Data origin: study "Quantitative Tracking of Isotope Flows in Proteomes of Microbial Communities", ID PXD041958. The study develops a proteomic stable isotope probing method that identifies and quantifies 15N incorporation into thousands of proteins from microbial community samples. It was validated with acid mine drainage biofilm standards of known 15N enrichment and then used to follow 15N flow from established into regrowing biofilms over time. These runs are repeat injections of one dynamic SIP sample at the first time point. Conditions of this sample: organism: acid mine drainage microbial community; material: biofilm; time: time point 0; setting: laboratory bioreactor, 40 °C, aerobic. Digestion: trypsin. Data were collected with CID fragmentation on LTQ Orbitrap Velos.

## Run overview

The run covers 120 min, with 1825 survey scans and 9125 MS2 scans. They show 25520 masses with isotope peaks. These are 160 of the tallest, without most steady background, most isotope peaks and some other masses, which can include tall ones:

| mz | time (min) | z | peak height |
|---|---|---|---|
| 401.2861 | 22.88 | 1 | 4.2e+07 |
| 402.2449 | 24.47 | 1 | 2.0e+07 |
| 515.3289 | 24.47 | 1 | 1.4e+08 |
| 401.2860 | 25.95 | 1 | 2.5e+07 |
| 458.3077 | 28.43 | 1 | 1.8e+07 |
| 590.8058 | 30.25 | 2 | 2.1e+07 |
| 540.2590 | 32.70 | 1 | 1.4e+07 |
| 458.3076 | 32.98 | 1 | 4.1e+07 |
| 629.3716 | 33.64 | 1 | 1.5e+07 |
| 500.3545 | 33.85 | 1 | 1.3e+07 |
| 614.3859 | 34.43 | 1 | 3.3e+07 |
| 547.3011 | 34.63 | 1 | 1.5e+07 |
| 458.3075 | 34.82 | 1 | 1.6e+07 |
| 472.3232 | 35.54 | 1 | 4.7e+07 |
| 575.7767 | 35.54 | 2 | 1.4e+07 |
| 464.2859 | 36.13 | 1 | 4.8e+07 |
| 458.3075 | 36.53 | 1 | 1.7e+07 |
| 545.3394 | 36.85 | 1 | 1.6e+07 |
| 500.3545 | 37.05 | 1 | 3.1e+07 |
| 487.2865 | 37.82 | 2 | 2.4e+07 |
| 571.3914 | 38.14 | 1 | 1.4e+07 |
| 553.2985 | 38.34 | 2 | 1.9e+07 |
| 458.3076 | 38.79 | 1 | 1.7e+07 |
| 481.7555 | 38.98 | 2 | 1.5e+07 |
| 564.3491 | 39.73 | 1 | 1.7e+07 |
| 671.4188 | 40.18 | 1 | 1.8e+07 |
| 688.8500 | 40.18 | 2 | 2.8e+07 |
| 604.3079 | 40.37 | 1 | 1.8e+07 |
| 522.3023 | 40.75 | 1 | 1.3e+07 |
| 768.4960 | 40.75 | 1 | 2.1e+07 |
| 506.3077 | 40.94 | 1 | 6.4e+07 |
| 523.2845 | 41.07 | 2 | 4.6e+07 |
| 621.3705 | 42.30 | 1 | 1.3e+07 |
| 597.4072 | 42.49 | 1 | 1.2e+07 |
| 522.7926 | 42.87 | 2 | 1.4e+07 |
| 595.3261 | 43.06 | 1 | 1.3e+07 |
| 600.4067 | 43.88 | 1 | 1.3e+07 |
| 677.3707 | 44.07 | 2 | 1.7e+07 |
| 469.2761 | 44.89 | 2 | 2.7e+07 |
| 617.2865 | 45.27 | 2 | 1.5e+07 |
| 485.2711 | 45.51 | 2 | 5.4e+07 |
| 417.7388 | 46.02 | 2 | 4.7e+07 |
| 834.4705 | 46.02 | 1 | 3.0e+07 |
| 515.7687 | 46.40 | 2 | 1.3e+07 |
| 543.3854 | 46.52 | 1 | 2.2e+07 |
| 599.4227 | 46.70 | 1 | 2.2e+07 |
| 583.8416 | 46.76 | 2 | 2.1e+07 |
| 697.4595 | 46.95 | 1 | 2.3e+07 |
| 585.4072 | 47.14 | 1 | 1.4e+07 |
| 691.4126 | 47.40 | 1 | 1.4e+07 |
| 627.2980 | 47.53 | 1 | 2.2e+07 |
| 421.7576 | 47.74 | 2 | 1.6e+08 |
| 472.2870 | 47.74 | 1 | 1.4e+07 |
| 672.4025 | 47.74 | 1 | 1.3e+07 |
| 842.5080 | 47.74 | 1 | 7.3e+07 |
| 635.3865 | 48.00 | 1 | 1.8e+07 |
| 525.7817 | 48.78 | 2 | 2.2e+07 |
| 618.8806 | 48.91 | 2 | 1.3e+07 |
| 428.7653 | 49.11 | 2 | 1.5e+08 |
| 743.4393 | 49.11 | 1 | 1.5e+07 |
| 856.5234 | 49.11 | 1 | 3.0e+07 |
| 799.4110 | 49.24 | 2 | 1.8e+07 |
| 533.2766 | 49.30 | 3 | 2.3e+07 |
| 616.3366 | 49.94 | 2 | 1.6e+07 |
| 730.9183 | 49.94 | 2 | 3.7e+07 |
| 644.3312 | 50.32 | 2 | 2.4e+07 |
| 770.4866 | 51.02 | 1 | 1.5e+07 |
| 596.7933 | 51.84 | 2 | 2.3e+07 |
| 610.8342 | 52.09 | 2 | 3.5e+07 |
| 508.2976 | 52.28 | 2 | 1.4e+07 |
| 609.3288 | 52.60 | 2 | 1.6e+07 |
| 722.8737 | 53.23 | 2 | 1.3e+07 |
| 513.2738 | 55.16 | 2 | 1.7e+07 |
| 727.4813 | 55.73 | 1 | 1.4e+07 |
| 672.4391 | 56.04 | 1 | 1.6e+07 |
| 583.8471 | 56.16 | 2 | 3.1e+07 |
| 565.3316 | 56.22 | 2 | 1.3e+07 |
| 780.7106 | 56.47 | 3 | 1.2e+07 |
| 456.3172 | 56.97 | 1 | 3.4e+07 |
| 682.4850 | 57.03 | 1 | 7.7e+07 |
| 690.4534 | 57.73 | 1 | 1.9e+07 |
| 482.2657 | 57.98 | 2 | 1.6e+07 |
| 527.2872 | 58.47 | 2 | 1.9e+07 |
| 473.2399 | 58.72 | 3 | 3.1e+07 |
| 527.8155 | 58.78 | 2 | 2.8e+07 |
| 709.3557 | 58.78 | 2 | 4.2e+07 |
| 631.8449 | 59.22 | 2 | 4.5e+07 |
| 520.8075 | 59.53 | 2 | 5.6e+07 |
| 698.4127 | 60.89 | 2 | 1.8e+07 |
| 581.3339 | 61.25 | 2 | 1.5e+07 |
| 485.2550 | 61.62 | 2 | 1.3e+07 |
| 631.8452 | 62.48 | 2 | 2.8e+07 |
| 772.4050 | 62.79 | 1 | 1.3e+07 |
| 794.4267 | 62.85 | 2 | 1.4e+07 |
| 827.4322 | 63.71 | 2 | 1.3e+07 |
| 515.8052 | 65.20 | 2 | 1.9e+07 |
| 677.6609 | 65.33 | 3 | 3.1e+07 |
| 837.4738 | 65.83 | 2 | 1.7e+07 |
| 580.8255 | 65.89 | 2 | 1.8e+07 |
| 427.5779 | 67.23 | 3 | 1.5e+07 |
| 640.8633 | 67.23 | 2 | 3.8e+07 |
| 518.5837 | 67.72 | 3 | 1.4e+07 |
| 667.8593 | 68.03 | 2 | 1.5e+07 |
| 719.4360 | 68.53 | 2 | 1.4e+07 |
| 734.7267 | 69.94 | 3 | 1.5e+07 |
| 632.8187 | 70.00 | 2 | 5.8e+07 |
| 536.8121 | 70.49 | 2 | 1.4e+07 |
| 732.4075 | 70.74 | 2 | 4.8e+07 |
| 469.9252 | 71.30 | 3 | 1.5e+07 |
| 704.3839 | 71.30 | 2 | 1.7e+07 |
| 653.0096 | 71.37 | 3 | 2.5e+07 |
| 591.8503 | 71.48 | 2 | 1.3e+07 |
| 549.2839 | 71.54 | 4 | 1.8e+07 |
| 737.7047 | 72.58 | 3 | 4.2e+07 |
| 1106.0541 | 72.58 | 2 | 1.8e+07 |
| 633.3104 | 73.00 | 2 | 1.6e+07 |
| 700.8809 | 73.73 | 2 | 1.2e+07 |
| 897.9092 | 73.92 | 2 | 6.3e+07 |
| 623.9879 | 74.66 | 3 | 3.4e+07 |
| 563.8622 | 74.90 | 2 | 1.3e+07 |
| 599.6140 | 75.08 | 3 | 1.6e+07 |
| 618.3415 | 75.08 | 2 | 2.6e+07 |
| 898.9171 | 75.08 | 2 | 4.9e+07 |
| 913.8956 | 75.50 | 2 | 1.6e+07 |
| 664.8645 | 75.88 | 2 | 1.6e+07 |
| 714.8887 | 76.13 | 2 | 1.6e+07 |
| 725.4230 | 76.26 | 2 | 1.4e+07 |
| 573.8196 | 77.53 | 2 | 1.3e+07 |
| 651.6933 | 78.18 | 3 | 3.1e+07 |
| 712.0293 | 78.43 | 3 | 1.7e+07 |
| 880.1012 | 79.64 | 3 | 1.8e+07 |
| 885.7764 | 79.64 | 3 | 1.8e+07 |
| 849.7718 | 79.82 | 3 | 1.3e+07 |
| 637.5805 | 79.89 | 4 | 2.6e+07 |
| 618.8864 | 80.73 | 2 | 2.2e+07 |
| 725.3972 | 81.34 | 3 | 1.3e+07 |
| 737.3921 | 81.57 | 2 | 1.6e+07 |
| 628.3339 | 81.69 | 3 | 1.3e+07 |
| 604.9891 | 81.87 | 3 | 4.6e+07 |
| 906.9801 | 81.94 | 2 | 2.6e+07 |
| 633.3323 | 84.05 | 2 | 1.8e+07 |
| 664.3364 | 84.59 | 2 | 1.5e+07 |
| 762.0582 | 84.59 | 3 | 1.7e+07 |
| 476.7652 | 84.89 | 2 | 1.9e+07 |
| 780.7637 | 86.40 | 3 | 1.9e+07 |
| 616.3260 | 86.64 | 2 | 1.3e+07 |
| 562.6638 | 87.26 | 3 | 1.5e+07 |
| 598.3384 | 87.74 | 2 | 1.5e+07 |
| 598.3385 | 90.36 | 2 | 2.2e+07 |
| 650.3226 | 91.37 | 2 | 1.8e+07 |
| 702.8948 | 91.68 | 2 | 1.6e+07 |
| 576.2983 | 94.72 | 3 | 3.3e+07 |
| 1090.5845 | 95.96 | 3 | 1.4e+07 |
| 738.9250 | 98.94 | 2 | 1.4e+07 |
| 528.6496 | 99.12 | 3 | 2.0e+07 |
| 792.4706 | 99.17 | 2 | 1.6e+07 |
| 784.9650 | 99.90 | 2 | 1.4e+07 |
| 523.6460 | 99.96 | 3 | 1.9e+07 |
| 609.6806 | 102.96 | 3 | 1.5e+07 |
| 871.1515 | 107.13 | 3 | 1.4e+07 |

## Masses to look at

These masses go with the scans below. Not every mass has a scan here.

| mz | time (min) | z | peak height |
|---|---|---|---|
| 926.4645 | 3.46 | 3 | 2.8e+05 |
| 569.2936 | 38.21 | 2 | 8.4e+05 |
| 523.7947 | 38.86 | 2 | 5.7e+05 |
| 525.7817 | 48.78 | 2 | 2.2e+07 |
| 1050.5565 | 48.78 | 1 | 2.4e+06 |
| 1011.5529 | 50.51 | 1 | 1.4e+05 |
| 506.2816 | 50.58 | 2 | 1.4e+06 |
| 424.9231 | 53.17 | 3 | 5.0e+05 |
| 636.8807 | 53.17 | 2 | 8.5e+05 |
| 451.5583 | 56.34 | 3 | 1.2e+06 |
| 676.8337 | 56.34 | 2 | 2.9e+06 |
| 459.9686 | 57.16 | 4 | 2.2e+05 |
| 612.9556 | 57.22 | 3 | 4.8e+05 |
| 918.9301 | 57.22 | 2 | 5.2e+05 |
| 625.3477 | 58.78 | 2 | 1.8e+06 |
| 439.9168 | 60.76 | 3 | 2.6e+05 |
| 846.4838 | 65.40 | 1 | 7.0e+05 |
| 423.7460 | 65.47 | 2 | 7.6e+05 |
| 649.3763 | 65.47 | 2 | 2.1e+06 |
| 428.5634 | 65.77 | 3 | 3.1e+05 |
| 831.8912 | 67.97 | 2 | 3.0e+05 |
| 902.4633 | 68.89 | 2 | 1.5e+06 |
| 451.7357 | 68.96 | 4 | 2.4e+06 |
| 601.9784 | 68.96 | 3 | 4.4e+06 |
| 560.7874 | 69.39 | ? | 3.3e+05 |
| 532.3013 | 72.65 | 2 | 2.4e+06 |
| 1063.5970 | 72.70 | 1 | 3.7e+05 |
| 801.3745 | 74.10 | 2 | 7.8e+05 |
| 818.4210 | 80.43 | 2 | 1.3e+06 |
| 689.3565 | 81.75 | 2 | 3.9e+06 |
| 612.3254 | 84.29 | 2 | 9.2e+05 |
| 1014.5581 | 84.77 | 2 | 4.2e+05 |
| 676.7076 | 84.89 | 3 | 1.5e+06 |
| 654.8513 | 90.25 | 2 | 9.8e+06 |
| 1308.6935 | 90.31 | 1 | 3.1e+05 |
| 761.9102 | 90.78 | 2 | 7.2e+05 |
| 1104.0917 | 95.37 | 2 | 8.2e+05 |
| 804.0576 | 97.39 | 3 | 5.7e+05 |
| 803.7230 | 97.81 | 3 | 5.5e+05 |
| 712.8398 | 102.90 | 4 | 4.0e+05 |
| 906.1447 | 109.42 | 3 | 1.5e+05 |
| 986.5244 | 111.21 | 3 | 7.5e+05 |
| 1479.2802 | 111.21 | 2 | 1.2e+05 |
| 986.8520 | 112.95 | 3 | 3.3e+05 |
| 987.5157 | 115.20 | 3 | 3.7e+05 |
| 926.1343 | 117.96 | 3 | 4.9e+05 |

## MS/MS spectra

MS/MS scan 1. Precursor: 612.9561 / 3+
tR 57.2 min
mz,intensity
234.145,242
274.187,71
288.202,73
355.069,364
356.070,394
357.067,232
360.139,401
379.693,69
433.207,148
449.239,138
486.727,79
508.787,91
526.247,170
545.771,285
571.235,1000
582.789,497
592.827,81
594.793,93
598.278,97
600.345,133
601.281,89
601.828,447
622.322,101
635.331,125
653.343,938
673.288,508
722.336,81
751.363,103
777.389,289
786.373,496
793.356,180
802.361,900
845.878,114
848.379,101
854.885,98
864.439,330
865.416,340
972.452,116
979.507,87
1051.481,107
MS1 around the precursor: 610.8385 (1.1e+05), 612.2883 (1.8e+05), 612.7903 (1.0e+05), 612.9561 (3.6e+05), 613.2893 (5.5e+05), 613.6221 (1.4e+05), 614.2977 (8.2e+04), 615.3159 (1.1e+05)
Peptide: TREGNDLWNEMKESK, confident, 99%
Interpreted peaks: 234.145 [y2+]; 433.207 [y7++]; 486.727 [b8++]; 526.247 [y8++]; 582.789 [y9++]; 622.322 [y5+]; 673.288 [b6+]; 751.363 [y6+]; 786.373 [b7+]; 793.356 [b13-H2O++]; 802.361 [b13++]; 845.878 [b14++]; 848.379 [y7-NH3+]; 972.452 [b8+]; 1051.481 [y8+]

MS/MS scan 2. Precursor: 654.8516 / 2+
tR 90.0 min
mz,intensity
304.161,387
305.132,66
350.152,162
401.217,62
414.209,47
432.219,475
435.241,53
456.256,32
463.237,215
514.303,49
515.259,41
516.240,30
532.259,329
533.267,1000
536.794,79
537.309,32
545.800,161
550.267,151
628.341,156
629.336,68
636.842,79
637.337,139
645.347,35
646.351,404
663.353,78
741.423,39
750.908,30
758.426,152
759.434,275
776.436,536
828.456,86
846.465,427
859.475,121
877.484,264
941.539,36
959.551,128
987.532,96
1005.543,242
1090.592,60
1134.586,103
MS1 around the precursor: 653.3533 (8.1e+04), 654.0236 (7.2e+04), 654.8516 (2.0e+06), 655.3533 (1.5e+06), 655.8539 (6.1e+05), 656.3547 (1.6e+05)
Peptide: AFMLSLLTQER, confident, 99%
Interpreted peaks: 304.161 [y2+]; 350.152 [b3+]; 414.209 [y3-H2O+]; 432.219 [y3+]; 435.241 [a4+]; 463.237 [b4+]; 515.259 [y4-H2O+]; 516.240 [y4-NH3+]; 532.259 [b5-H2O+]; 533.267 [y4+]; 536.794 [y9-H2O++]; 545.800 [y9++]; 550.267 [b5+]; 628.341 [y5-H2O+]; 645.347 [b6-H2O+]; 646.351 [y5+]; 663.353 [b6+]; 741.423 [y6-H2O+]; 758.426 [b7-H2O+]; 759.434 [y6+]; 776.436 [b7+]; 828.456 [y7-H2O+]; 846.465 [y7+]; 859.475 [b8-H2O+]; 877.484 [b8+]; 941.539 [y8-H2O+]; 959.551 [y8+]; 987.532 [b9-H2O+]; 1005.543 [b9+]; 1090.592 [y9+]; 1134.586 [b10+]

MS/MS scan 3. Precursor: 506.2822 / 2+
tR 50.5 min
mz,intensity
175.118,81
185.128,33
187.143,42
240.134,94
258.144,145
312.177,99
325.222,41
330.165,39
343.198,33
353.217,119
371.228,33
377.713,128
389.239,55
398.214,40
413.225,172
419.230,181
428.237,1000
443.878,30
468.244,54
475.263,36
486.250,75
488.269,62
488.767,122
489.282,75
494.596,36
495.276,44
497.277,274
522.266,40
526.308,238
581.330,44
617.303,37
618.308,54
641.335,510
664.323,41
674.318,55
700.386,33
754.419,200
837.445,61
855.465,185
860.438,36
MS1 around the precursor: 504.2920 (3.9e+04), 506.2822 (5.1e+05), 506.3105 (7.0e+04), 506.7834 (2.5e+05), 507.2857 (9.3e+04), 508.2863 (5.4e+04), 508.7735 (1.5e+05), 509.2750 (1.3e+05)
Peptide: GVTIDLTHR, confident, 99%
Interpreted peaks: 175.118 [y1+]; 240.134 [b3-H2O+]; 258.144 [b3+]; 312.177 [y2+]; 330.165 [TID internal]; 353.217 [b4-H2O+]; 371.228 [b4+]; 377.713 [y6++]; 413.225 [y3+]; 419.230 [b8++]; 428.237 [y7++]; 468.244 [b5-H2O+]; 486.250 [b5+]; 497.277 [prec-H2O++]; 526.308 [y4+]; 581.330 [b6-H2O+]; 641.335 [y5+]; 700.386 [b7+]; 754.419 [y6+]; 837.445 [b8+]; 855.465 [y7+]

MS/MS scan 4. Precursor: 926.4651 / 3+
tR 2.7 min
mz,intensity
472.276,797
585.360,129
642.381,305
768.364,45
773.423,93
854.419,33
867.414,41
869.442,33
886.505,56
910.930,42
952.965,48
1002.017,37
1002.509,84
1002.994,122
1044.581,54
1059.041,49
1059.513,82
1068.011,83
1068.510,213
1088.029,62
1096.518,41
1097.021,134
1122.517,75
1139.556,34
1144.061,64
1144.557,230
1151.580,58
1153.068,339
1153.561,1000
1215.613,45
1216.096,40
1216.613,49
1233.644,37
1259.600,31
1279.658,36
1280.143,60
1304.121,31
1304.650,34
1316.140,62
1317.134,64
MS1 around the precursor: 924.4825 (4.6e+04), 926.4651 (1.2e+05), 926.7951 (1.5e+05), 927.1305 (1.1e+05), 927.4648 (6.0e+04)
Peptide: EKADTDLATN(+0.98)MAMVGAISAIMGIPDLK, tentative, 45%
Interpreted peaks: 472.276 [y4+]; 585.360 [y5+]; 642.381 [y6+]; 773.423 [y7+]; 867.414 [b17++]; 886.505 [y8+]; 910.930 [b18++]; 1002.994 [b20++]; 1044.581 [y10+]; 1059.513 [b21-H2O++]; 1068.510 [b21++]; 1088.029 [b22-H2O++]; 1097.021 [b22++]; 1144.557 [b23-H2O++]; 1153.561 [b23++]; 1216.096 [y24-H2O++]; 1216.613 [y24-NH3++]; 1259.600 [b25++]; 1316.140 [b26++]

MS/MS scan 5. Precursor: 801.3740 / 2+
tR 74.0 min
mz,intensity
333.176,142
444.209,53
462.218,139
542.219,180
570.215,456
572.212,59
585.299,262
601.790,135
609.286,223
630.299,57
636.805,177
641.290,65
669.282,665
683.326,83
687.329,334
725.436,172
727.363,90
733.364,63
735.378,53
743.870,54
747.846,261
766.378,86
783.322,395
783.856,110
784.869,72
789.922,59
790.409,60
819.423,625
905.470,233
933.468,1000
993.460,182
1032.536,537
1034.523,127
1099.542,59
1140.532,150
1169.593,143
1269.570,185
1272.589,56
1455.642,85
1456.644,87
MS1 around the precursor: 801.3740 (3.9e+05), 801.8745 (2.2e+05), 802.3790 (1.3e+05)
Peptide: none found

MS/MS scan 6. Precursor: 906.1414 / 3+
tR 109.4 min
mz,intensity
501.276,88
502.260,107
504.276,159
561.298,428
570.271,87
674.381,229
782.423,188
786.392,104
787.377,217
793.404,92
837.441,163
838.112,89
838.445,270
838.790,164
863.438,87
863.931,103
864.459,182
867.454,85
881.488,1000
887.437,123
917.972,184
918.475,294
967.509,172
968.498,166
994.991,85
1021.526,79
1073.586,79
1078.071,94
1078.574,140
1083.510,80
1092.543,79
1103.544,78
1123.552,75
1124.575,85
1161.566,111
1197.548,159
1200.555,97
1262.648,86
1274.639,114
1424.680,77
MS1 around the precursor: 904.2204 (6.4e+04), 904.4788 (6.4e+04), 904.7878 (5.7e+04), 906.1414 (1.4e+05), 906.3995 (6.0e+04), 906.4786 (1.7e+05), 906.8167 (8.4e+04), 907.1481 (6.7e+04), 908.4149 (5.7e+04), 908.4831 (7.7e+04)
Peptide: NAPMGVVLVPTVIGGINDMYLGDTIR selected as M+1, fairly confident, 90%
Interpreted peaks: 504.276 [y4+]; 561.298 [y5+]; 570.271 [b6+]; 674.381 [y6+]; 782.423 [b8+]; 837.441 [y7+]; 838.445 [y7+ isotope]; 864.459 [b9-NH3+]; 881.488 [b9+]; 917.972 [y17++]; 918.475 [y17++ isotope]; 967.509 [y18++]; 968.498 [y8+]; 1073.586 [y20++]; 1083.510 [y9+]; 1197.548 [y10+]; 1424.680 [y13+]

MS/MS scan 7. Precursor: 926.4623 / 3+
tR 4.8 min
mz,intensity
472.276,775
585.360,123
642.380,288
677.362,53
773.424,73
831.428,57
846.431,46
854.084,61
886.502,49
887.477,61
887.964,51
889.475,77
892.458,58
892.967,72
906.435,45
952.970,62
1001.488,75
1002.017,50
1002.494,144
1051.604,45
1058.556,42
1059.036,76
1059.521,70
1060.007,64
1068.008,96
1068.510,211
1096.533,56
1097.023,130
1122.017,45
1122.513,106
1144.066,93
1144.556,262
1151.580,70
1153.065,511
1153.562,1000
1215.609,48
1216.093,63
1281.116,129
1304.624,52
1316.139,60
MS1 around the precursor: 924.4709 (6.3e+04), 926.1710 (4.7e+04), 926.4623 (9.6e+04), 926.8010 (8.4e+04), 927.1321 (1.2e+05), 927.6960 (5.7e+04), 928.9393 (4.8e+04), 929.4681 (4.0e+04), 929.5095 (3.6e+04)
Peptide: EKADTDLATN(+0.98)MAMVGAISAIMGIPDLK, tentative, 40%
Interpreted peaks: 472.276 [y4+]; 585.360 [y5+]; 642.380 [y6+]; 773.424 [y7+]; 886.502 [y8+]; 1060.007 [b21-NH3++]; 1068.510 [b21++]; 1097.023 [b22++]; 1144.556 [b23-H2O++]; 1153.562 [b23++]; 1216.093 [y24-H2O++]; 1316.139 [b26++]

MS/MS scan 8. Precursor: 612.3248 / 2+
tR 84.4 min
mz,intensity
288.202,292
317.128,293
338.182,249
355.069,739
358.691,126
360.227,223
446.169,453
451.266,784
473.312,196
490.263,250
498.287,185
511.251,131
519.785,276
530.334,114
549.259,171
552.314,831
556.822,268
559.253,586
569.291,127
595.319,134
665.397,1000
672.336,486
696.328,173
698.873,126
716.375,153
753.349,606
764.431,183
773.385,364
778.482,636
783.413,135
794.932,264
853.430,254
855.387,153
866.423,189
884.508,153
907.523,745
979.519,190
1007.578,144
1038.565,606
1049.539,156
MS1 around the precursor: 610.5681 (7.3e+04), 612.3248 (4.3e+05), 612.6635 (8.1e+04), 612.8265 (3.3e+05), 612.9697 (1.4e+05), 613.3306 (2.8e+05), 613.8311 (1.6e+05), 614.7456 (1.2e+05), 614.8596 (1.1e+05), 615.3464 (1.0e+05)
Peptide: NAMEIITYLR, confident, 99%
Interpreted peaks: 288.202 [y2+]; 317.128 [b3+]; 446.169 [b4+]; 451.266 [y3+]; 519.785 [y8++]; 552.314 [y4+]; 559.253 [b5+]; 665.397 [y5+]; 672.336 [b6+]; 773.385 [b7+]; 778.482 [y6+]; 907.523 [y7+]; 1038.565 [y8+]; 1049.539 [b9+]

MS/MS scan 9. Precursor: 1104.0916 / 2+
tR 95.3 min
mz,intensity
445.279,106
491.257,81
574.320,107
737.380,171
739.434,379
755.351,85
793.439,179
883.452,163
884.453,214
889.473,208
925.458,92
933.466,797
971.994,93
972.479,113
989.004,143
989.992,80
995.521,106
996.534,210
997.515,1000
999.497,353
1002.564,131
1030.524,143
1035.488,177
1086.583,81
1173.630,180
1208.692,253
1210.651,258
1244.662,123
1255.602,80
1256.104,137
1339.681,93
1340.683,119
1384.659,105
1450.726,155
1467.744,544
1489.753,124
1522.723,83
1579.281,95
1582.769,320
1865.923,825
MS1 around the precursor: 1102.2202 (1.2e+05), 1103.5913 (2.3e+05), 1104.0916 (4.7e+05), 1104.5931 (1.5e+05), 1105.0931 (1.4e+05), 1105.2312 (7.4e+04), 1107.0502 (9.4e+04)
Peptide: VIKPSVDQEVINFYENLAK selected as M+1, confident, 99%
Interpreted peaks: 445.279 [y4+]; 574.320 [y5+]; 737.380 [y6+]; 739.434 [b7+]; 884.453 [y7+]; 933.466 [y16++]; 989.004 [y17-NH3++]; 996.534 [b9+]; 997.515 [y17++]; 1030.524 [b18++]; 1208.692 [b11+]; 1210.651 [y10+]; 1339.681 [y11+]; 1340.683 [y11+ isotope]; 1450.726 [y12-NH3+]; 1467.744 [y12+]; 1582.769 [y13+]; 1865.923 [y16+]

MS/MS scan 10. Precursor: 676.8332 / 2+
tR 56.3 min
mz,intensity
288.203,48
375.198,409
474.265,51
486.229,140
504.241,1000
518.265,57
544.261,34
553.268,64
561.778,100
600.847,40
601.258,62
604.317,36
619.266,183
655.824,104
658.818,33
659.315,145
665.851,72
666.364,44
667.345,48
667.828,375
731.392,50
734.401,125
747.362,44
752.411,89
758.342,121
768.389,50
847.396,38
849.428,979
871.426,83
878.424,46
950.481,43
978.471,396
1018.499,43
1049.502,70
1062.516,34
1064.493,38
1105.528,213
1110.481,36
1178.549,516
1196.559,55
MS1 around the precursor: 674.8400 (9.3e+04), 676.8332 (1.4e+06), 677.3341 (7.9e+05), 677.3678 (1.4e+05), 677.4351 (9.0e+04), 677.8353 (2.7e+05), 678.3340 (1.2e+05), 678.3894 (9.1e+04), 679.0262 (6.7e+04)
Peptide: VMSFIRDEAER, confident, 99%
Interpreted peaks: 375.198 [y3+]; 486.229 [y4-H2O+]; 504.241 [y4+]; 518.265 [y8++]; 553.268 [y9-NH3++]; 561.778 [y9++]; 601.258 [y5-H2O+]; 619.266 [y5+]; 667.828 [prec-H2O++]; 734.401 [b6+]; 758.342 [y6-NH3+]; 849.428 [b7+]; 871.426 [y7-NH3+]; 950.481 [a8+]; 978.471 [b8+]; 1018.499 [y8-NH3+]; 1049.502 [b9+]; 1105.528 [y9-NH3+]; 1178.549 [b10+]

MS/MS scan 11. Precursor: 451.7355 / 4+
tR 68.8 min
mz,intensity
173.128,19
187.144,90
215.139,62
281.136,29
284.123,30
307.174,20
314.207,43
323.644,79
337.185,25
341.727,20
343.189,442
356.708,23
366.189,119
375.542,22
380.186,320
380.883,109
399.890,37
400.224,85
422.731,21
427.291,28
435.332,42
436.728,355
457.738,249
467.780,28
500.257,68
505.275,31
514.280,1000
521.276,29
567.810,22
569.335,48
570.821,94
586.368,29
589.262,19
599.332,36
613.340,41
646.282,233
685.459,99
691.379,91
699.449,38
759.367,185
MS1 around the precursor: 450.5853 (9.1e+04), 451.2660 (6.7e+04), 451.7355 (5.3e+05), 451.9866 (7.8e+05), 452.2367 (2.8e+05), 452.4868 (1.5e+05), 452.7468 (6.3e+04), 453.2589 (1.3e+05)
Peptide: EAKDYGLIDSVITSHR, confident, 99%
Interpreted peaks: 187.144 [IT-CO internal]; 215.139 [IT internal]; 307.174 [y5++]; 314.207 [VIT internal]; 323.644 [b6-H2O++]; 343.189 [y9+++]; 356.708 [y6++]; 380.186 [b7-H2O++]; 380.883 [y10+++]; 399.890 [y11+++]; 400.224 [y7++]; 436.728 [b8-H2O++]; 457.738 [y8++]; 500.257 [y4+]; 505.275 [y9-H2O++]; 514.280 [y9++]; 570.821 [y10++]; 589.262 [b5-H2O+]; 599.332 [y11++]; 613.340 [y5+]; 646.282 [b6-H2O+]; 759.367 [b7-H2O+]

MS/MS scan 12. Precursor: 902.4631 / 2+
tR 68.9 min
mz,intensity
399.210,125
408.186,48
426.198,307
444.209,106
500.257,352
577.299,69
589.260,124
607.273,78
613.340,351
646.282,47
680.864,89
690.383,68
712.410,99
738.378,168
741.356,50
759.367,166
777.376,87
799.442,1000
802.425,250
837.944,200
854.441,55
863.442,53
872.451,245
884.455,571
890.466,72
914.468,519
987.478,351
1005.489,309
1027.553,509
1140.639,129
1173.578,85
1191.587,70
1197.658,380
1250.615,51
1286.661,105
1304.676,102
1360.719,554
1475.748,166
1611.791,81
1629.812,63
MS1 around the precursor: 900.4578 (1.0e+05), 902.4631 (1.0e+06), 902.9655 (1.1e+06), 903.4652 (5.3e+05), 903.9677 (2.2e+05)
Peptide: EAKDYGLIDSVITSHR, confident, 99%
Interpreted peaks: 399.210 [y3+]; 426.198 [b4-H2O+]; 444.209 [b4+]; 500.257 [y4+]; 589.260 [b5-H2O+]; 607.273 [b5+]; 613.340 [y5+]; 646.282 [b6-H2O+]; 680.864 [y12++]; 712.410 [y6+]; 738.378 [y13++]; 759.367 [b7-H2O+]; 777.376 [b7+]; 799.442 [y7+]; 802.425 [y14++]; 837.944 [y15++]; 872.451 [b8-H2O+]; 890.466 [b8+]; 914.468 [y8+]; 987.478 [b9-H2O+]; 1005.489 [b9+]; 1027.553 [y9+]; 1140.639 [y10+]; 1173.578 [b11-H2O+]; 1191.587 [b11+]; 1197.658 [y11+]; 1286.661 [b12-H2O+]; 1304.676 [b12+]; 1360.719 [y12+]; 1475.748 [y13+]; 1611.791 [b15-H2O+]; 1629.812 [b15+]

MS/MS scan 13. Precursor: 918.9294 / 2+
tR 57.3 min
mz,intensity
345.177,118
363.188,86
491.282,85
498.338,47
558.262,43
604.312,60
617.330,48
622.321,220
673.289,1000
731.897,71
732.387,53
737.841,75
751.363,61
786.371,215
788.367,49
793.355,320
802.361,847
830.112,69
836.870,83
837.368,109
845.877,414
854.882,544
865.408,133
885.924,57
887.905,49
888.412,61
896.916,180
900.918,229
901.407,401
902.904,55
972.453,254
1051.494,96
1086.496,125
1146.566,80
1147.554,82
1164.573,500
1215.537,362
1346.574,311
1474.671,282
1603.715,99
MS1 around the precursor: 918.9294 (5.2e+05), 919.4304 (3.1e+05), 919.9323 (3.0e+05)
Same neutral mass as scan 1, at another charge and at about the same time. The peaks in common include that scan's b6+, b7+, b8+, b13++, b14++, y5+, y6+ and y8+.
Peptide: TREGNDLWNEMKESK, confident, 99%
Interpreted peaks: 345.177 [y3-H2O+]; 363.188 [y3+]; 491.282 [y4+]; 558.262 [b5+]; 604.312 [y5-H2O+]; 622.321 [y5+]; 673.289 [b6+]; 737.841 [b12++]; 751.363 [y6+]; 786.371 [b7+]; 793.355 [b13-H2O++]; 802.361 [b13++]; 836.870 [b14-H2O++]; 837.368 [b14-NH3++]; 845.877 [b14++]; 865.408 [y7+]; 972.453 [b8+]; 1051.494 [y8+]; 1086.496 [b9+]; 1146.566 [y9-H2O+]; 1147.554 [y9-NH3+]; 1164.573 [y9+]; 1215.537 [b10+]; 1346.574 [b11+]; 1474.671 [b12+]; 1603.715 [b13+]

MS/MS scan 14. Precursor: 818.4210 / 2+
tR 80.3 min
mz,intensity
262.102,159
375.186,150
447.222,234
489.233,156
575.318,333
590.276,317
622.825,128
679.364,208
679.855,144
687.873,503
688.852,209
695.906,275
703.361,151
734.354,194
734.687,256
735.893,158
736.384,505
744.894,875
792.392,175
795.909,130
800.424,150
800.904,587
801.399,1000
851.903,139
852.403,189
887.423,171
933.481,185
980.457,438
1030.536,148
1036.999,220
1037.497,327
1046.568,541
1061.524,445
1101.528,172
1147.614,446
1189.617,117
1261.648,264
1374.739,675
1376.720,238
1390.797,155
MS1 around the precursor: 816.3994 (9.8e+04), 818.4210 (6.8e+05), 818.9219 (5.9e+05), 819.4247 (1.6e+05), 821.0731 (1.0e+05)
Peptide: FLGEKPFNLTNLNE, confident, 99%
Interpreted peaks: 262.102 [y2+]; 375.186 [y3+]; 447.222 [b4+]; 489.233 [y4+]; 575.318 [b5+]; 590.276 [y5+]; 679.364 [b12-NH3++]; 687.873 [b12++]; 703.361 [y6+]; 735.893 [b13-H2O++]; 736.384 [b13-NH3++]; 744.894 [b13++]; 933.481 [b8+]; 1046.568 [b9+]; 1061.524 [y9+]; 1147.614 [b10+]; 1189.617 [y10+]; 1261.648 [b11+]; 1374.739 [b12+]

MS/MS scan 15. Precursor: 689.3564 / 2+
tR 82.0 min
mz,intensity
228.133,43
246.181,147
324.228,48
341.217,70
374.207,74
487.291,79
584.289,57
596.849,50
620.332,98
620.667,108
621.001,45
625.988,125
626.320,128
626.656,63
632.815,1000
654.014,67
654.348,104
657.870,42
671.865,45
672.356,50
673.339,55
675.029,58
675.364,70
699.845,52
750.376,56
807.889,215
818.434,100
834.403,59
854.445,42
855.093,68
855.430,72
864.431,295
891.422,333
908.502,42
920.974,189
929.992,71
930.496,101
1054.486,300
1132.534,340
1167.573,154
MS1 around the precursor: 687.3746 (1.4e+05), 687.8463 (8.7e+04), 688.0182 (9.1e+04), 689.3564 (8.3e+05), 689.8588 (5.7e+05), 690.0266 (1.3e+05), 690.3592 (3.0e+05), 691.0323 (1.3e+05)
Peptide: IPIYGFYYDVK, confident, 99%
Interpreted peaks: 246.181 [y2+]; 324.228 [b3+]; 374.207 [PIY internal]; 487.291 [b4+]; 584.289 [y9++]; 632.815 [y10++]; 834.403 [y6+]; 854.445 [b7+]; 891.422 [y7+]; 1054.486 [y8+]; 1132.534 [b9+]; 1167.573 [y9+]

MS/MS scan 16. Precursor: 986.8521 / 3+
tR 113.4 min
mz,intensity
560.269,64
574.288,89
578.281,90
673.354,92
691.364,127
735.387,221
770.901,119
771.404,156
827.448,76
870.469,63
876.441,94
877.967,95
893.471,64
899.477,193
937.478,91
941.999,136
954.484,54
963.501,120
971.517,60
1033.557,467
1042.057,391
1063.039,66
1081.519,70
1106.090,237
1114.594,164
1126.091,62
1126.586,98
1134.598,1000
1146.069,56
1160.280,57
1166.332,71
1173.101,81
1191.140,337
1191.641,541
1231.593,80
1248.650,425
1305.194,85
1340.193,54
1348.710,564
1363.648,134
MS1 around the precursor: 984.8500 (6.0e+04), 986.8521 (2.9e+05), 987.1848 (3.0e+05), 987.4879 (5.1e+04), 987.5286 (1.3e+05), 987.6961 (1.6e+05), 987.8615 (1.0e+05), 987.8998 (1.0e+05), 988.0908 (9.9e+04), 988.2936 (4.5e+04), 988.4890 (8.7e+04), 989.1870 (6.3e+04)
Peptide: YVSLDLGQLSQTLAGQ(+0.98)HIPETIEAFVK, fairly confident, 95%
Interpreted peaks: 560.269 [b5-H2O+]; 578.281 [b5+]; 673.354 [b6-H2O+]; 691.364 [b6+]; 735.387 [y13++]; 770.901 [y14++]; 771.404 [y14++ isotope]; 827.448 [y15++]; 870.469 [y24+++]; 876.441 [b8+]; 877.967 [y16++]; 899.477 [y25+++]; 941.999 [y17++]; 963.501 [b18++]; 971.517 [b9-H2O+]; 1033.557 [y9+]; 1042.057 [y19++]; 1106.090 [y20++]; 1126.091 [y21-NH3++]; 1126.586 [y21-NH3++ isotope]; 1134.598 [y21++]; 1191.140 [y22++]; 1191.641 [y22++ isotope]; 1248.650 [y23++]; 1305.194 [y24++]; 1340.193 [y25-NH3++]; 1348.710 [y25++]

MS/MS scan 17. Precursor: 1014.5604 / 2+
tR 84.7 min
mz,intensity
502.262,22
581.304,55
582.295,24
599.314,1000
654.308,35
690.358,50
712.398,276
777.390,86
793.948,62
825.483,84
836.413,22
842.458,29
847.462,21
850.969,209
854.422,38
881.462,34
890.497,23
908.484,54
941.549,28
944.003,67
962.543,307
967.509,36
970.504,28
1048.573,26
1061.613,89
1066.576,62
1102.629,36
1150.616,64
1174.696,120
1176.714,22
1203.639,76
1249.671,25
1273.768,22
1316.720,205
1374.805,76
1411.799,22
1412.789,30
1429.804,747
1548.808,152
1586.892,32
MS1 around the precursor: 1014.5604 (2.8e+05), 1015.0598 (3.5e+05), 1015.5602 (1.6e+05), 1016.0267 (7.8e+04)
Peptide: VLDNPDTVLVHILPPRTE, confident, 99%
Interpreted peaks: 502.262 [y4+]; 581.304 [y5-H2O+]; 599.314 [y5+]; 654.308 [b6+]; 712.398 [y6+]; 793.948 [y14++]; 825.483 [y7+]; 836.413 [b8-H2O+]; 842.458 [y15-NH3++]; 850.969 [y15++]; 854.422 [b8+]; 908.484 [y16++]; 962.543 [y8+]; 967.509 [b9+]; 1048.573 [b10-H2O+]; 1061.613 [y9+]; 1066.576 [b10+]; 1174.696 [y10+]; 1203.639 [b11+]; 1273.768 [y11+]; 1316.720 [b12+]; 1374.805 [y12+]; 1411.799 [b13-H2O+]; 1412.789 [b13-NH3+]; 1429.804 [b13+]; 1586.892 [y14+]

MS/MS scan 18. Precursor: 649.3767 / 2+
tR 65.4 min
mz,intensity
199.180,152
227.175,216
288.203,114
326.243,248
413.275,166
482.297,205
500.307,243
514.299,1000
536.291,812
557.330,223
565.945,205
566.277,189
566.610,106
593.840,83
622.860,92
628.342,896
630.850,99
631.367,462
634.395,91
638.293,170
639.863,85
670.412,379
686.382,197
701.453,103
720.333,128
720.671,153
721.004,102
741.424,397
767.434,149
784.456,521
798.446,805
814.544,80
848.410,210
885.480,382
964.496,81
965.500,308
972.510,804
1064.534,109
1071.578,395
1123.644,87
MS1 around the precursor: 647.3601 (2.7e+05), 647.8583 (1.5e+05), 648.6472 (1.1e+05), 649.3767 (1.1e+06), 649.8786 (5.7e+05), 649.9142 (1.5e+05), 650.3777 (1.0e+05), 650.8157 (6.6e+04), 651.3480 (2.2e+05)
Peptide: LLVSSGINPELR, confident, 99%
Interpreted peaks: 199.180 [a2+]; 227.175 [b2+]; 288.203 [y2+]; 326.243 [b3+]; 413.275 [b4+]; 482.297 [b5-H2O+]; 500.307 [b5+]; 514.299 [y4+]; 536.291 [y10++]; 557.330 [b6+]; 628.342 [y5+]; 670.412 [b7+]; 741.424 [y6+]; 767.434 [b8-NH3+]; 784.456 [b8+]; 798.446 [y7+]; 885.480 [y8+]; 972.510 [y9+]; 1071.578 [y10+]; 1123.644 [b11+]

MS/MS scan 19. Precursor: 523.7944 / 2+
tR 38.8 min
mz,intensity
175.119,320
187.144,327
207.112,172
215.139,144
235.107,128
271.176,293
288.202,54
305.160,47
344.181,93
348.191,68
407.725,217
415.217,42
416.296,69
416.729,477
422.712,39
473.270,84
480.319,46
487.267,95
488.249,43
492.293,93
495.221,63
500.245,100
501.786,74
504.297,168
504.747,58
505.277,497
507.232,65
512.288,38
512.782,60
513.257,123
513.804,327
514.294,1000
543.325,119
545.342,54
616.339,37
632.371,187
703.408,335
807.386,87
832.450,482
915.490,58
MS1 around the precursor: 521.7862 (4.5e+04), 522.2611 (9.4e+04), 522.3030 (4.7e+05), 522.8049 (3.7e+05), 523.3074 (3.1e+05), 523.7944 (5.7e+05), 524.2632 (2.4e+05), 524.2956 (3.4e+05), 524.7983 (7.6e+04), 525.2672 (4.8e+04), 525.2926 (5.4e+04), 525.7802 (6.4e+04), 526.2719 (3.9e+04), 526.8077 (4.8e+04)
Peptide: TLEASELKR, confident, 98%
Interpreted peaks: 175.119 [y1+]; 187.144 [a2+]; 215.139 [b2+]; 344.181 [b3+]; 407.725 [y7-H2O++]; 415.217 [b4+]; 416.296 [y3+]; 416.729 [y7++]; 473.270 [y8++]; 545.342 [y4+]; 632.371 [y5+]; 703.408 [y6+]; 832.450 [y7+]

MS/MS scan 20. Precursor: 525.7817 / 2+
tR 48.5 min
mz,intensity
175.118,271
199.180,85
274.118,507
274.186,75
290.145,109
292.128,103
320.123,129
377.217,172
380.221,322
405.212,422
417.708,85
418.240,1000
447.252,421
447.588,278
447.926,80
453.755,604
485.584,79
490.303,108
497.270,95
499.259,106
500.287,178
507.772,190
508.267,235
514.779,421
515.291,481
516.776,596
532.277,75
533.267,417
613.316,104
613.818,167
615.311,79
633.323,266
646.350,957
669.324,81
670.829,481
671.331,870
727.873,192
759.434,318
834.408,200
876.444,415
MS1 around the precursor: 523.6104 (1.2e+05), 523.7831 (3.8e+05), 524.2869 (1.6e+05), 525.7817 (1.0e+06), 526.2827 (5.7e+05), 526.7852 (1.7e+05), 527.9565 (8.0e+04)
Peptide: GSFLIDKN(+0.98)R, confident, 99%
Interpreted peaks: 175.118 [y1+]; 274.118 [b3-H2O+]; 290.145 [y2+]; 292.128 [b3+]; 377.217 [a4+]; 380.221 [y6++]; 405.212 [b4+]; 418.240 [y3+]; 453.755 [y7++]; 497.270 [y8++]; 500.287 [b5-H2O+]; 516.776 [prec-H2O++]; 533.267 [y4+]; 615.311 [b6-H2O+]; 633.323 [b6+]; 646.350 [y5+]; 759.434 [y6+]; 876.444 [b8+]

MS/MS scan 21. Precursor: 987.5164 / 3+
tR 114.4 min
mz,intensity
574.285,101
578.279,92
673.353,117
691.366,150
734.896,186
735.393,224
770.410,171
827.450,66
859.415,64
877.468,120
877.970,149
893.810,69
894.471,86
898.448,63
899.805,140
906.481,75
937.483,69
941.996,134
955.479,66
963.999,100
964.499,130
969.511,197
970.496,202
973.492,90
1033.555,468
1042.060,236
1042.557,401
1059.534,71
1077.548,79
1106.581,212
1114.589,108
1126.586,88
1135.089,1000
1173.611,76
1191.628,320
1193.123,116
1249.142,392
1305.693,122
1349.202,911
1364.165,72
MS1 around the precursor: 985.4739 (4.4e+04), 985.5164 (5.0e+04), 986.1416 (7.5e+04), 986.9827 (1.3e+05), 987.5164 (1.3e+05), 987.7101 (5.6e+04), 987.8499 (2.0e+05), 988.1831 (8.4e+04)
Peptide: YVSLDLGQLSQ(+0.98)TLAGQHIPETIEAFVK selected as M+2, tentative, 55% / YVSLDLGQLSQTLAGQ(+0.98)HIPETIEAFVK selected as M+2, doubtful, 25% / YVSLDLGQ(+0.98)LSQTLAGQHIPETIEAFVK selected as M+2, doubtful, 10%
Interpreted peaks (best match): 578.279 [b5+]; 673.353 [b6-H2O+]; 691.366 [b6+]; 734.896 [y13++]; 735.393 [y13++ isotope]; 770.410 [y14++]; 859.415 [b8-NH3+]; 877.468 [y16++]; 877.970 [y16++ isotope]; 898.448 [b17-NH3++]; 941.996 [y17++]; 1033.555 [y9+]; 1042.060 [y19++]; 1042.557 [y19++ isotope]; 1059.534 [b10-NH3+]

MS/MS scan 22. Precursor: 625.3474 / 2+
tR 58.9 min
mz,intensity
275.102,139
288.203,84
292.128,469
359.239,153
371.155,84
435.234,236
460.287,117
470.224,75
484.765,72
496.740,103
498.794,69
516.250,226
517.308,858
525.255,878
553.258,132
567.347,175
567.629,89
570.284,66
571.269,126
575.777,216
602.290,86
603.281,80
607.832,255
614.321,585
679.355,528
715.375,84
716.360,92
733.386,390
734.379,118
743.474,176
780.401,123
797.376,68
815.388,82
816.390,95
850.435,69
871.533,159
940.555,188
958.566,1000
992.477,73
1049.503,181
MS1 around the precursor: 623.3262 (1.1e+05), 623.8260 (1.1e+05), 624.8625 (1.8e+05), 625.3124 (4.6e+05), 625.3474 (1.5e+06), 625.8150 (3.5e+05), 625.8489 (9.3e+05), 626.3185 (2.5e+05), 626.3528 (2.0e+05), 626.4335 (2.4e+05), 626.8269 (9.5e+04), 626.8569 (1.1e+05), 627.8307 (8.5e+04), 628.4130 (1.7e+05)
Peptide: YQSQLIGTAIR, confident, 99%
Interpreted peaks: 275.102 [b2-NH3+]; 288.203 [y2+]; 292.128 [b2+]; 359.239 [y3+]; 460.287 [y4+]; 517.308 [y5+]; 602.290 [b5-H2O+]; 603.281 [b5-NH3+]; 715.375 [b6-H2O+]; 716.360 [b6-NH3+]; 733.386 [b6+]; 743.474 [y7+]; 871.533 [y8+]; 940.555 [y9-H2O+]; 958.566 [y9+]

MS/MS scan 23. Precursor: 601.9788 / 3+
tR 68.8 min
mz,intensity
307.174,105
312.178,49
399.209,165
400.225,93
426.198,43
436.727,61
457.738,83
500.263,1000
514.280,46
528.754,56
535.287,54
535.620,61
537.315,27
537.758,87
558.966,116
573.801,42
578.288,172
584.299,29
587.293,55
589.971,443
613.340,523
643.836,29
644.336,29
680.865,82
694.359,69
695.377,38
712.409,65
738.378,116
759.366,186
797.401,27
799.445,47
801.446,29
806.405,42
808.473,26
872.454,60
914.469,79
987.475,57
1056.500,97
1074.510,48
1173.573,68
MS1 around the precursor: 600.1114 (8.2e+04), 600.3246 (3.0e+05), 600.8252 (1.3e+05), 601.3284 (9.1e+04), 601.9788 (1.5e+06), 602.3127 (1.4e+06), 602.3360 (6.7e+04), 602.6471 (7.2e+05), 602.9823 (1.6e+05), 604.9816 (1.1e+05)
The same neutral mass as scan 11, at another charge and at about the same time. Recurring here: that scan's y5+, y5++, y7++, y8++ and y9++.
Peptide: EAKDYGLIDSVITSHR, confident, 99%
Interpreted peaks: 307.174 [y5++]; 312.178 [y2+]; 399.209 [y3+]; 400.225 [y7++]; 426.198 [b4-H2O+]; 436.727 [b8-H2O++]; 457.738 [y8++]; 514.280 [y9++]; 535.287 [y14+++]; 535.620 [y14+++ isotope]; 537.758 [b10-H2O++]; 558.966 [y15+++]; 587.293 [b11-H2O++]; 613.340 [y5+]; 643.836 [b12-H2O++]; 644.336 [b12-H2O++ isotope]; 680.865 [y12++]; 694.359 [b13-H2O++]; 695.377 [y6-NH3+]; 712.409 [y6+]; 738.378 [y13++]; 759.366 [b7-H2O+]; 799.445 [y7+]; 806.405 [b15-H2O++]; 872.454 [b8-H2O+]; 914.469 [y8+]; 987.475 [b9-H2O+]; 1074.510 [b10-H2O+]; 1173.573 [b11-H2O+]

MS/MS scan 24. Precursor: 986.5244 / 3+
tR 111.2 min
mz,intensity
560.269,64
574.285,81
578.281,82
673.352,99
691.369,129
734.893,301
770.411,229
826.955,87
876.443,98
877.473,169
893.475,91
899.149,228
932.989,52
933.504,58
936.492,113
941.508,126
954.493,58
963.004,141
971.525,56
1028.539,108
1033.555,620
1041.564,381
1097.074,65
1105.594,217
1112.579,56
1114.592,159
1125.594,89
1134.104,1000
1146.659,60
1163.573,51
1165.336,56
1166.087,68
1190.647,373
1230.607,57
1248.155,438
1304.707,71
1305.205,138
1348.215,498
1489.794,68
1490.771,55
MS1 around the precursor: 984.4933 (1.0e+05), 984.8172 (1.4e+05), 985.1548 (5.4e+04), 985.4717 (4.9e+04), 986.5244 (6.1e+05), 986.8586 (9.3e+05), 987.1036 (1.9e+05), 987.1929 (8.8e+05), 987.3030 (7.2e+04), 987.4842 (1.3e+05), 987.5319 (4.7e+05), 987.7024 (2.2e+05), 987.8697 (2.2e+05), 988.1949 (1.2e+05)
Relative to scan 16, this peptide measures about 0.98 Da lighter. Shared peaks include scan 16's b5+, b6+, b8+ and y9+. Shifted by that mass, divided by the ion's charge: scan 16's b18++ to 963.004, y13++ to 734.893, y14++ to 770.411, y15++ to 826.955, y16++ to 877.473.
Peptide: YVSLDLGQLSQTLAGQHIPETIEAFVK, confident, 99%
Interpreted peaks: 560.269 [b5-H2O+]; 578.281 [b5+]; 673.352 [b6-H2O+]; 691.369 [b6+]; 734.893 [y13++]; 770.411 [y14++]; 826.955 [y15++]; 876.443 [b8+]; 877.473 [y16++]; 899.149 [y25+++]; 932.989 [y17-NH3++]; 936.492 [y8+]; 941.508 [y17++]; 954.493 [b18-NH3++]; 963.004 [b18++]; 971.525 [b9-H2O+]; 1033.555 [y9+]; 1041.564 [y19++]; 1097.074 [y20-NH3++]; 1105.594 [y20++]; 1125.594 [y21-NH3++]; 1134.104 [y21++]; 1190.647 [y22++]; 1248.155 [y23++]; 1304.707 [y24++]; 1305.205 [y24++ isotope]; 1348.215 [y25++]; 1489.794 [b14+]

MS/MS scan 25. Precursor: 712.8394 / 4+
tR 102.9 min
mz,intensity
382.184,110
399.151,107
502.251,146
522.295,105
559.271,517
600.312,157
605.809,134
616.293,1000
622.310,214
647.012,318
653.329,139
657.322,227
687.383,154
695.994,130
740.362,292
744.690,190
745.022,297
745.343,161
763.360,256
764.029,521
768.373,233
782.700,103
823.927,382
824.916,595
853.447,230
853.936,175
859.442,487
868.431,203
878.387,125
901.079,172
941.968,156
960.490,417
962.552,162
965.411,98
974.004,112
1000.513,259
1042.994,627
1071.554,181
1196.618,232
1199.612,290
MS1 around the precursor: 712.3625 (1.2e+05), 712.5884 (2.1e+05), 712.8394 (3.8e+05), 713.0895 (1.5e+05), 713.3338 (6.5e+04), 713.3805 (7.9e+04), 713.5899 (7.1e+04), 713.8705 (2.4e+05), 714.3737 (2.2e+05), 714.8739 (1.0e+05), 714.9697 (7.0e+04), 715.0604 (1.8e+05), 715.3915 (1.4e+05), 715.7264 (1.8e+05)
Peptide: SFKDDYVSTEHLLLSFSDFGGPEEK selected as M+1, fairly confident, 90%
Interpreted peaks: 382.184 [y7++]; 502.251 [y4+]; 559.271 [y5+]; 616.293 [y6+]; 657.322 [b17+++]; 744.690 [b19+++]; 745.022 [b19+++ isotope]; 745.343 [y7-H2O+]; 763.360 [y7+]; 768.373 [b13++]; 782.700 [b21+++]; 824.916 [b14++]; 868.431 [b15++]; 878.387 [y8+]; 901.079 [b24+++]; 941.968 [b16++]; 965.411 [y9+]; 1042.994 [b18++]

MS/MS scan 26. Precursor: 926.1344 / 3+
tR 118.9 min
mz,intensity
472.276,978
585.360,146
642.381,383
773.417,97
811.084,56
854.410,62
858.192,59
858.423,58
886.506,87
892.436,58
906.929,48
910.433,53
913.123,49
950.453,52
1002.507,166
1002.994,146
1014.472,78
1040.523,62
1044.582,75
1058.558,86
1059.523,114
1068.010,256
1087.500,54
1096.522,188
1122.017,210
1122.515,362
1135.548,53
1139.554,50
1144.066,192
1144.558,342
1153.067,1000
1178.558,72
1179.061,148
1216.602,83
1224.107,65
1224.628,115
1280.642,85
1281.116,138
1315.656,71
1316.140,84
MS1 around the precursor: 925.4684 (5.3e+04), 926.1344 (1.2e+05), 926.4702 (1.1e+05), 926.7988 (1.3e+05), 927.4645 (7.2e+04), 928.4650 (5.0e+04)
Peptide: EKADTDLATNMAMVGAISAIMGIPDLK, fairly confident, 90%
Interpreted peaks: 472.276 [y4+]; 585.360 [y5+]; 642.381 [y6+]; 773.417 [y7+]; 886.506 [y8+]; 910.433 [b18++]; 1044.582 [y10+]; 1068.010 [b21++]; 1096.522 [b22++]; 1144.066 [b23-H2O++]; 1144.558 [b23-NH3++]; 1153.067 [b23++]; 1315.656 [b26++]

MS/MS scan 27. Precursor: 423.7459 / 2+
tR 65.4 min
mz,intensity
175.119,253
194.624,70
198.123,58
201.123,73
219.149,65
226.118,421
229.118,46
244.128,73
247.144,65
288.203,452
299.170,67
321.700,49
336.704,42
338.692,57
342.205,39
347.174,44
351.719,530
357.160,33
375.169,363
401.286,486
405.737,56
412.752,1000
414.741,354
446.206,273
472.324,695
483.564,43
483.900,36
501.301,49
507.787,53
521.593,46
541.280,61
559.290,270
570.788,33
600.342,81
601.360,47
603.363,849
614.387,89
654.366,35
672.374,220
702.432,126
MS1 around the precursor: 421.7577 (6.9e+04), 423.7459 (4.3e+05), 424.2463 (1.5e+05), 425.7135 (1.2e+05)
Peptide: GSVMALIR, confident, 99%
Interpreted peaks: 175.119 [y1+]; 226.118 [b3-H2O+]; 244.128 [b3+]; 288.203 [y2+]; 347.174 [a4+]; 351.719 [y6++]; 357.160 [b4-H2O+]; 375.169 [b4+]; 401.286 [y3+]; 414.741 [prec-H2O++]; 446.206 [b5+]; 472.324 [y4+]; 541.280 [b6-H2O+]; 559.290 [b6+]; 603.363 [y5+]; 654.366 [b7-H2O+]; 672.374 [b7+]; 702.432 [y6+]

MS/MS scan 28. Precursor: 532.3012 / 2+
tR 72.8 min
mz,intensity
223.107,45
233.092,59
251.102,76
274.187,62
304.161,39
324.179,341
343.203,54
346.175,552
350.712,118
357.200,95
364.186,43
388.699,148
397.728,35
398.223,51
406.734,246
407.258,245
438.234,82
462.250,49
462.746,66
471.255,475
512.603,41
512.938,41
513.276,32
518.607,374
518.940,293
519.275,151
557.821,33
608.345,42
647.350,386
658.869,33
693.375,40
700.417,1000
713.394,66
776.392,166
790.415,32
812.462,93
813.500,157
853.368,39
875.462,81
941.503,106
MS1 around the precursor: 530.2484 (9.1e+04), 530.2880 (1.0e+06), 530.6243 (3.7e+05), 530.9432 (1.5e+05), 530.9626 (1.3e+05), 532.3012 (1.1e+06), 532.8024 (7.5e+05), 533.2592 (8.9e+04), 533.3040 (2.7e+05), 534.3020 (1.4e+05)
Peptide: YSLPVMVVR, fairly confident, 85%
Interpreted peaks: 223.107 [a2+]; 233.092 [b2-H2O+]; 251.102 [b2+]; 274.187 [y2+]; 346.175 [b3-H2O+]; 350.712 [y6++]; 364.186 [b3+]; 407.258 [y7++]; 700.417 [y6+]; 790.415 [b7+]; 813.500 [y7+]

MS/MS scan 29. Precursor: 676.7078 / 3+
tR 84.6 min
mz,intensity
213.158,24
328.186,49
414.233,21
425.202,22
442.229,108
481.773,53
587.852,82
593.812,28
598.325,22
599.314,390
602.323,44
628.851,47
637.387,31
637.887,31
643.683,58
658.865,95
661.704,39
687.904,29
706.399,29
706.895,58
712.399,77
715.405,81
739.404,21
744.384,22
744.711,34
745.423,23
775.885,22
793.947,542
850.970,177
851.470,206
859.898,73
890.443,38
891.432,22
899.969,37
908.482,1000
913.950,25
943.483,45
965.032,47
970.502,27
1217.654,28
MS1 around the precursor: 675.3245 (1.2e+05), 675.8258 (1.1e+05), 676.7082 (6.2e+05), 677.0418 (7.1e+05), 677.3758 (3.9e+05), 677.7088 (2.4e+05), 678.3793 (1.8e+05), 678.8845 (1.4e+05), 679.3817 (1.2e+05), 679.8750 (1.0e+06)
The same neutral mass as scan 17, at another charge and at about the same time. Shared peaks include that scan's y5+, y6+, y14++, y15++ and y16++.
Peptide: VLDNPDTVLVHILPPRTE, confident, 99%
Interpreted peaks: 213.158 [b2+]; 328.186 [b3+]; 414.233 [a4+]; 425.202 [b4-NH3+]; 442.229 [b4+]; 481.773 [y8++]; 587.852 [y10++]; 593.812 [b11-NH3++]; 599.314 [y5+]; 602.323 [b11++]; 637.387 [y11++]; 637.887 [y11++ isotope]; 643.683 [y17+++]; 658.865 [b12++]; 687.904 [y12++]; 706.399 [b13-H2O++]; 706.895 [b13-NH3++]; 712.399 [y6+]; 715.405 [b13++]; 745.423 [y13++]; 793.947 [y14++]; 850.970 [y15++]; 851.470 [y15++ isotope]; 899.969 [y16-NH3++]; 908.482 [y16++]; 965.032 [y17++]

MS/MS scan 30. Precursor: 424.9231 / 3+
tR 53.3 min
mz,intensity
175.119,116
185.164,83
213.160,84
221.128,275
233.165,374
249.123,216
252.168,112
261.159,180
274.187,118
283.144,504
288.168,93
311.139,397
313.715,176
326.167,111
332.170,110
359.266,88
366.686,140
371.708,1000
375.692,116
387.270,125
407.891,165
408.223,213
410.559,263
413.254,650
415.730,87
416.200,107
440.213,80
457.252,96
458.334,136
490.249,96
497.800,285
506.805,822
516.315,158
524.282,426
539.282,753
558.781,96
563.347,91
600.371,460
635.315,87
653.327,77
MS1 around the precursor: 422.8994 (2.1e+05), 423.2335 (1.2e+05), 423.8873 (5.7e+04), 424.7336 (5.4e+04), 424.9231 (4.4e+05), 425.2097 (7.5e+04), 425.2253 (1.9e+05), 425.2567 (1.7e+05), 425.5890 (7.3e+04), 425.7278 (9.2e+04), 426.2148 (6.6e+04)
Peptide: FIEKEPAVVIK, confident, 98%
Interpreted peaks: 233.165 [a2+]; 261.159 [b2+]; 313.715 [y6++]; 359.266 [y3+]; 458.334 [y4+]; 497.800 [y9-H2O++]; 506.805 [y9++]; 563.347 [y10++]

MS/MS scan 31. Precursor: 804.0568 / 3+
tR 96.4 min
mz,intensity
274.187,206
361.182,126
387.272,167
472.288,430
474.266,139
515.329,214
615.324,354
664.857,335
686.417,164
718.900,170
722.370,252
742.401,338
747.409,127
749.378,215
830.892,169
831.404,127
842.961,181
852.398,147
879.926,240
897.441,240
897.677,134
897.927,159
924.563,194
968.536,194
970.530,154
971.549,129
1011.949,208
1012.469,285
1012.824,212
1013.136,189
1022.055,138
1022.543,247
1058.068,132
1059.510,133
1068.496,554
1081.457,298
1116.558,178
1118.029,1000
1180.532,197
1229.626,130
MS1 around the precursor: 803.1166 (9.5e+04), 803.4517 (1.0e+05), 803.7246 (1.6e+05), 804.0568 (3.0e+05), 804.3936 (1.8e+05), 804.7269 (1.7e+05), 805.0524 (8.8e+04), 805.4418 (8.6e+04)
Peptide: KYPEIEAGDIIVDNCCMQLVR selected as M+1, confident, 99%
Interpreted peaks: 274.187 [y2+]; 387.272 [y3+]; 515.329 [y4+]; 615.324 [b11++]; 664.857 [b12++]; 722.370 [b13++]; 749.378 [y6+]; 830.892 [b15++]; 852.398 [y7+]; 1011.949 [b18++]; 1059.510 [y19++]; 1068.496 [b19++]; 1081.457 [y9+]; 1116.558 [b10+]; 1118.029 [b20++]; 1180.532 [y10+]; 1229.626 [b11+]

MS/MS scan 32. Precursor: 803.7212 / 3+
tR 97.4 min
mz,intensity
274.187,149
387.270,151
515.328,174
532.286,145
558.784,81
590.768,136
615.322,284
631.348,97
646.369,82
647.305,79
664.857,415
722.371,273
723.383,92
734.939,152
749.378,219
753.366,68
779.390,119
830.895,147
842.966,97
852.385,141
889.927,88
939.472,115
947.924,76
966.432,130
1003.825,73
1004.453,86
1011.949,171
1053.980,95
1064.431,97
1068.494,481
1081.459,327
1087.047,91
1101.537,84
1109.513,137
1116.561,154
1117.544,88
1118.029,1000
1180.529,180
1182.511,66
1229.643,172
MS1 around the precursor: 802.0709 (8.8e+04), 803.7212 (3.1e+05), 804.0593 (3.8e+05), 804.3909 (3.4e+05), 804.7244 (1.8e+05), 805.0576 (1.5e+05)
Peptide: KYPEIEAGDIIVDNCCMQLVR, confident, 99%
Interpreted peaks: 274.187 [y2+]; 387.270 [y3+]; 515.328 [y4+]; 558.784 [b10++]; 590.768 [y10++]; 615.322 [b11++]; 631.348 [b5+]; 646.369 [y5+]; 647.305 [y11++]; 664.857 [b12++]; 722.371 [b13++]; 749.378 [y6+]; 779.390 [b14++]; 830.895 [b15++]; 852.385 [y7+]; 889.927 [y16++]; 947.924 [b17++]; 966.432 [y8+]; 1011.949 [b18++]; 1064.431 [y9-NH3+]; 1068.494 [b19++]; 1081.459 [y9+]; 1109.513 [b20-NH3++]; 1116.561 [b10+]; 1118.029 [b20++]; 1180.529 [y10+]; 1229.643 [b11+]

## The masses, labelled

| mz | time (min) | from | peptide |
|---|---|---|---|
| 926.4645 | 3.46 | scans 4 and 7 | EKADTDLATN(+0.98)MAMVGAISAIMGIPDLK (only a guess) |
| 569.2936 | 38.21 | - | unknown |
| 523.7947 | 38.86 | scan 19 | TLEASELKR |
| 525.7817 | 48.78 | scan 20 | GSFLIDKN(+0.98)R |
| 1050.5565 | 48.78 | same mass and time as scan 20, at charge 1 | GSFLIDKN(+0.98)R |
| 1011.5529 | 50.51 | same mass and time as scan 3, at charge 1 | GVTIDLTHR |
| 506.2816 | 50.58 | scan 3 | GVTIDLTHR |
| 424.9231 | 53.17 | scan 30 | FIEKEPAVVIK |
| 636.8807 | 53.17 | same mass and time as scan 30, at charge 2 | FIEKEPAVVIK |
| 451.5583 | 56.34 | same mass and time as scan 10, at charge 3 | VMSFIRDEAER |
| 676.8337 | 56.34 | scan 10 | VMSFIRDEAER |
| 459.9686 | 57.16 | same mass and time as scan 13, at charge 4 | TREGNDLWNEMKESK |
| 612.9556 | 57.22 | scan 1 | TREGNDLWNEMKESK |
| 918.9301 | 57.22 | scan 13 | TREGNDLWNEMKESK |
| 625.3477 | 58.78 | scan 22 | YQSQLIGTAIR |
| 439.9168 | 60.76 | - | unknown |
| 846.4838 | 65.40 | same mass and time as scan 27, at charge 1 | GSVMALIR |
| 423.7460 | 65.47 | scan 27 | GSVMALIR |
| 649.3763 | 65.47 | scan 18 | LLVSSGINPELR |
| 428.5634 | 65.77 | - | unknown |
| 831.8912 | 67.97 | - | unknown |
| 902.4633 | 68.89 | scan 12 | EAKDYGLIDSVITSHR |
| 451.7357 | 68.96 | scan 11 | EAKDYGLIDSVITSHR |
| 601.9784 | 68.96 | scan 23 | EAKDYGLIDSVITSHR |
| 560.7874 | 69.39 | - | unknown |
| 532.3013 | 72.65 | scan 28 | YSLPVMVVR |
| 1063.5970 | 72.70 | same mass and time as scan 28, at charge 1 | YSLPVMVVR |
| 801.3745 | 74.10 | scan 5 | unknown |
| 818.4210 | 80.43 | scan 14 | FLGEKPFNLTNLNE |
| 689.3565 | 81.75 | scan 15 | IPIYGFYYDVK |
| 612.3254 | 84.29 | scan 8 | NAMEIITYLR |
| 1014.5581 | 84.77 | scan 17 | VLDNPDTVLVHILPPRTE |
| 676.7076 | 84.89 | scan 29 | VLDNPDTVLVHILPPRTE |
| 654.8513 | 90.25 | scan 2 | AFMLSLLTQER |
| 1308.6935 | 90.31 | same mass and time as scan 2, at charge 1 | AFMLSLLTQER |
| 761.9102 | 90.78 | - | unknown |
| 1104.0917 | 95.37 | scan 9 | VIKPSVDQEVINFYENLAK selected as M+1 |
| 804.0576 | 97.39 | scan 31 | KYPEIEAGDIIVDNCCMQLVR selected as M+1 |
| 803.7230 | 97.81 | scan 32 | KYPEIEAGDIIVDNCCMQLVR |
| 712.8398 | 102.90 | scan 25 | SFKDDYVSTEHLLLSFSDFGGPEEK selected as M+1 |
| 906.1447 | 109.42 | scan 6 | NAPMGVVLVPTVIGGINDMYLGDTIR selected as M+1 |
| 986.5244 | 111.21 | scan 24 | YVSLDLGQLSQTLAGQHIPETIEAFVK |
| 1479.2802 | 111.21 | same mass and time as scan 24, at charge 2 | YVSLDLGQLSQTLAGQHIPETIEAFVK |
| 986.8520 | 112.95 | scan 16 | YVSLDLGQLSQTLAGQ(+0.98)HIPETIEAFVK |
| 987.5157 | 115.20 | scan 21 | YVSLDLGQLSQ(+0.98)TLAGQHIPETIEAFVK selected as M+2 (uncertain) |
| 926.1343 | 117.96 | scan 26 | EKADTDLATNMAMVGAISAIMGIPDLK |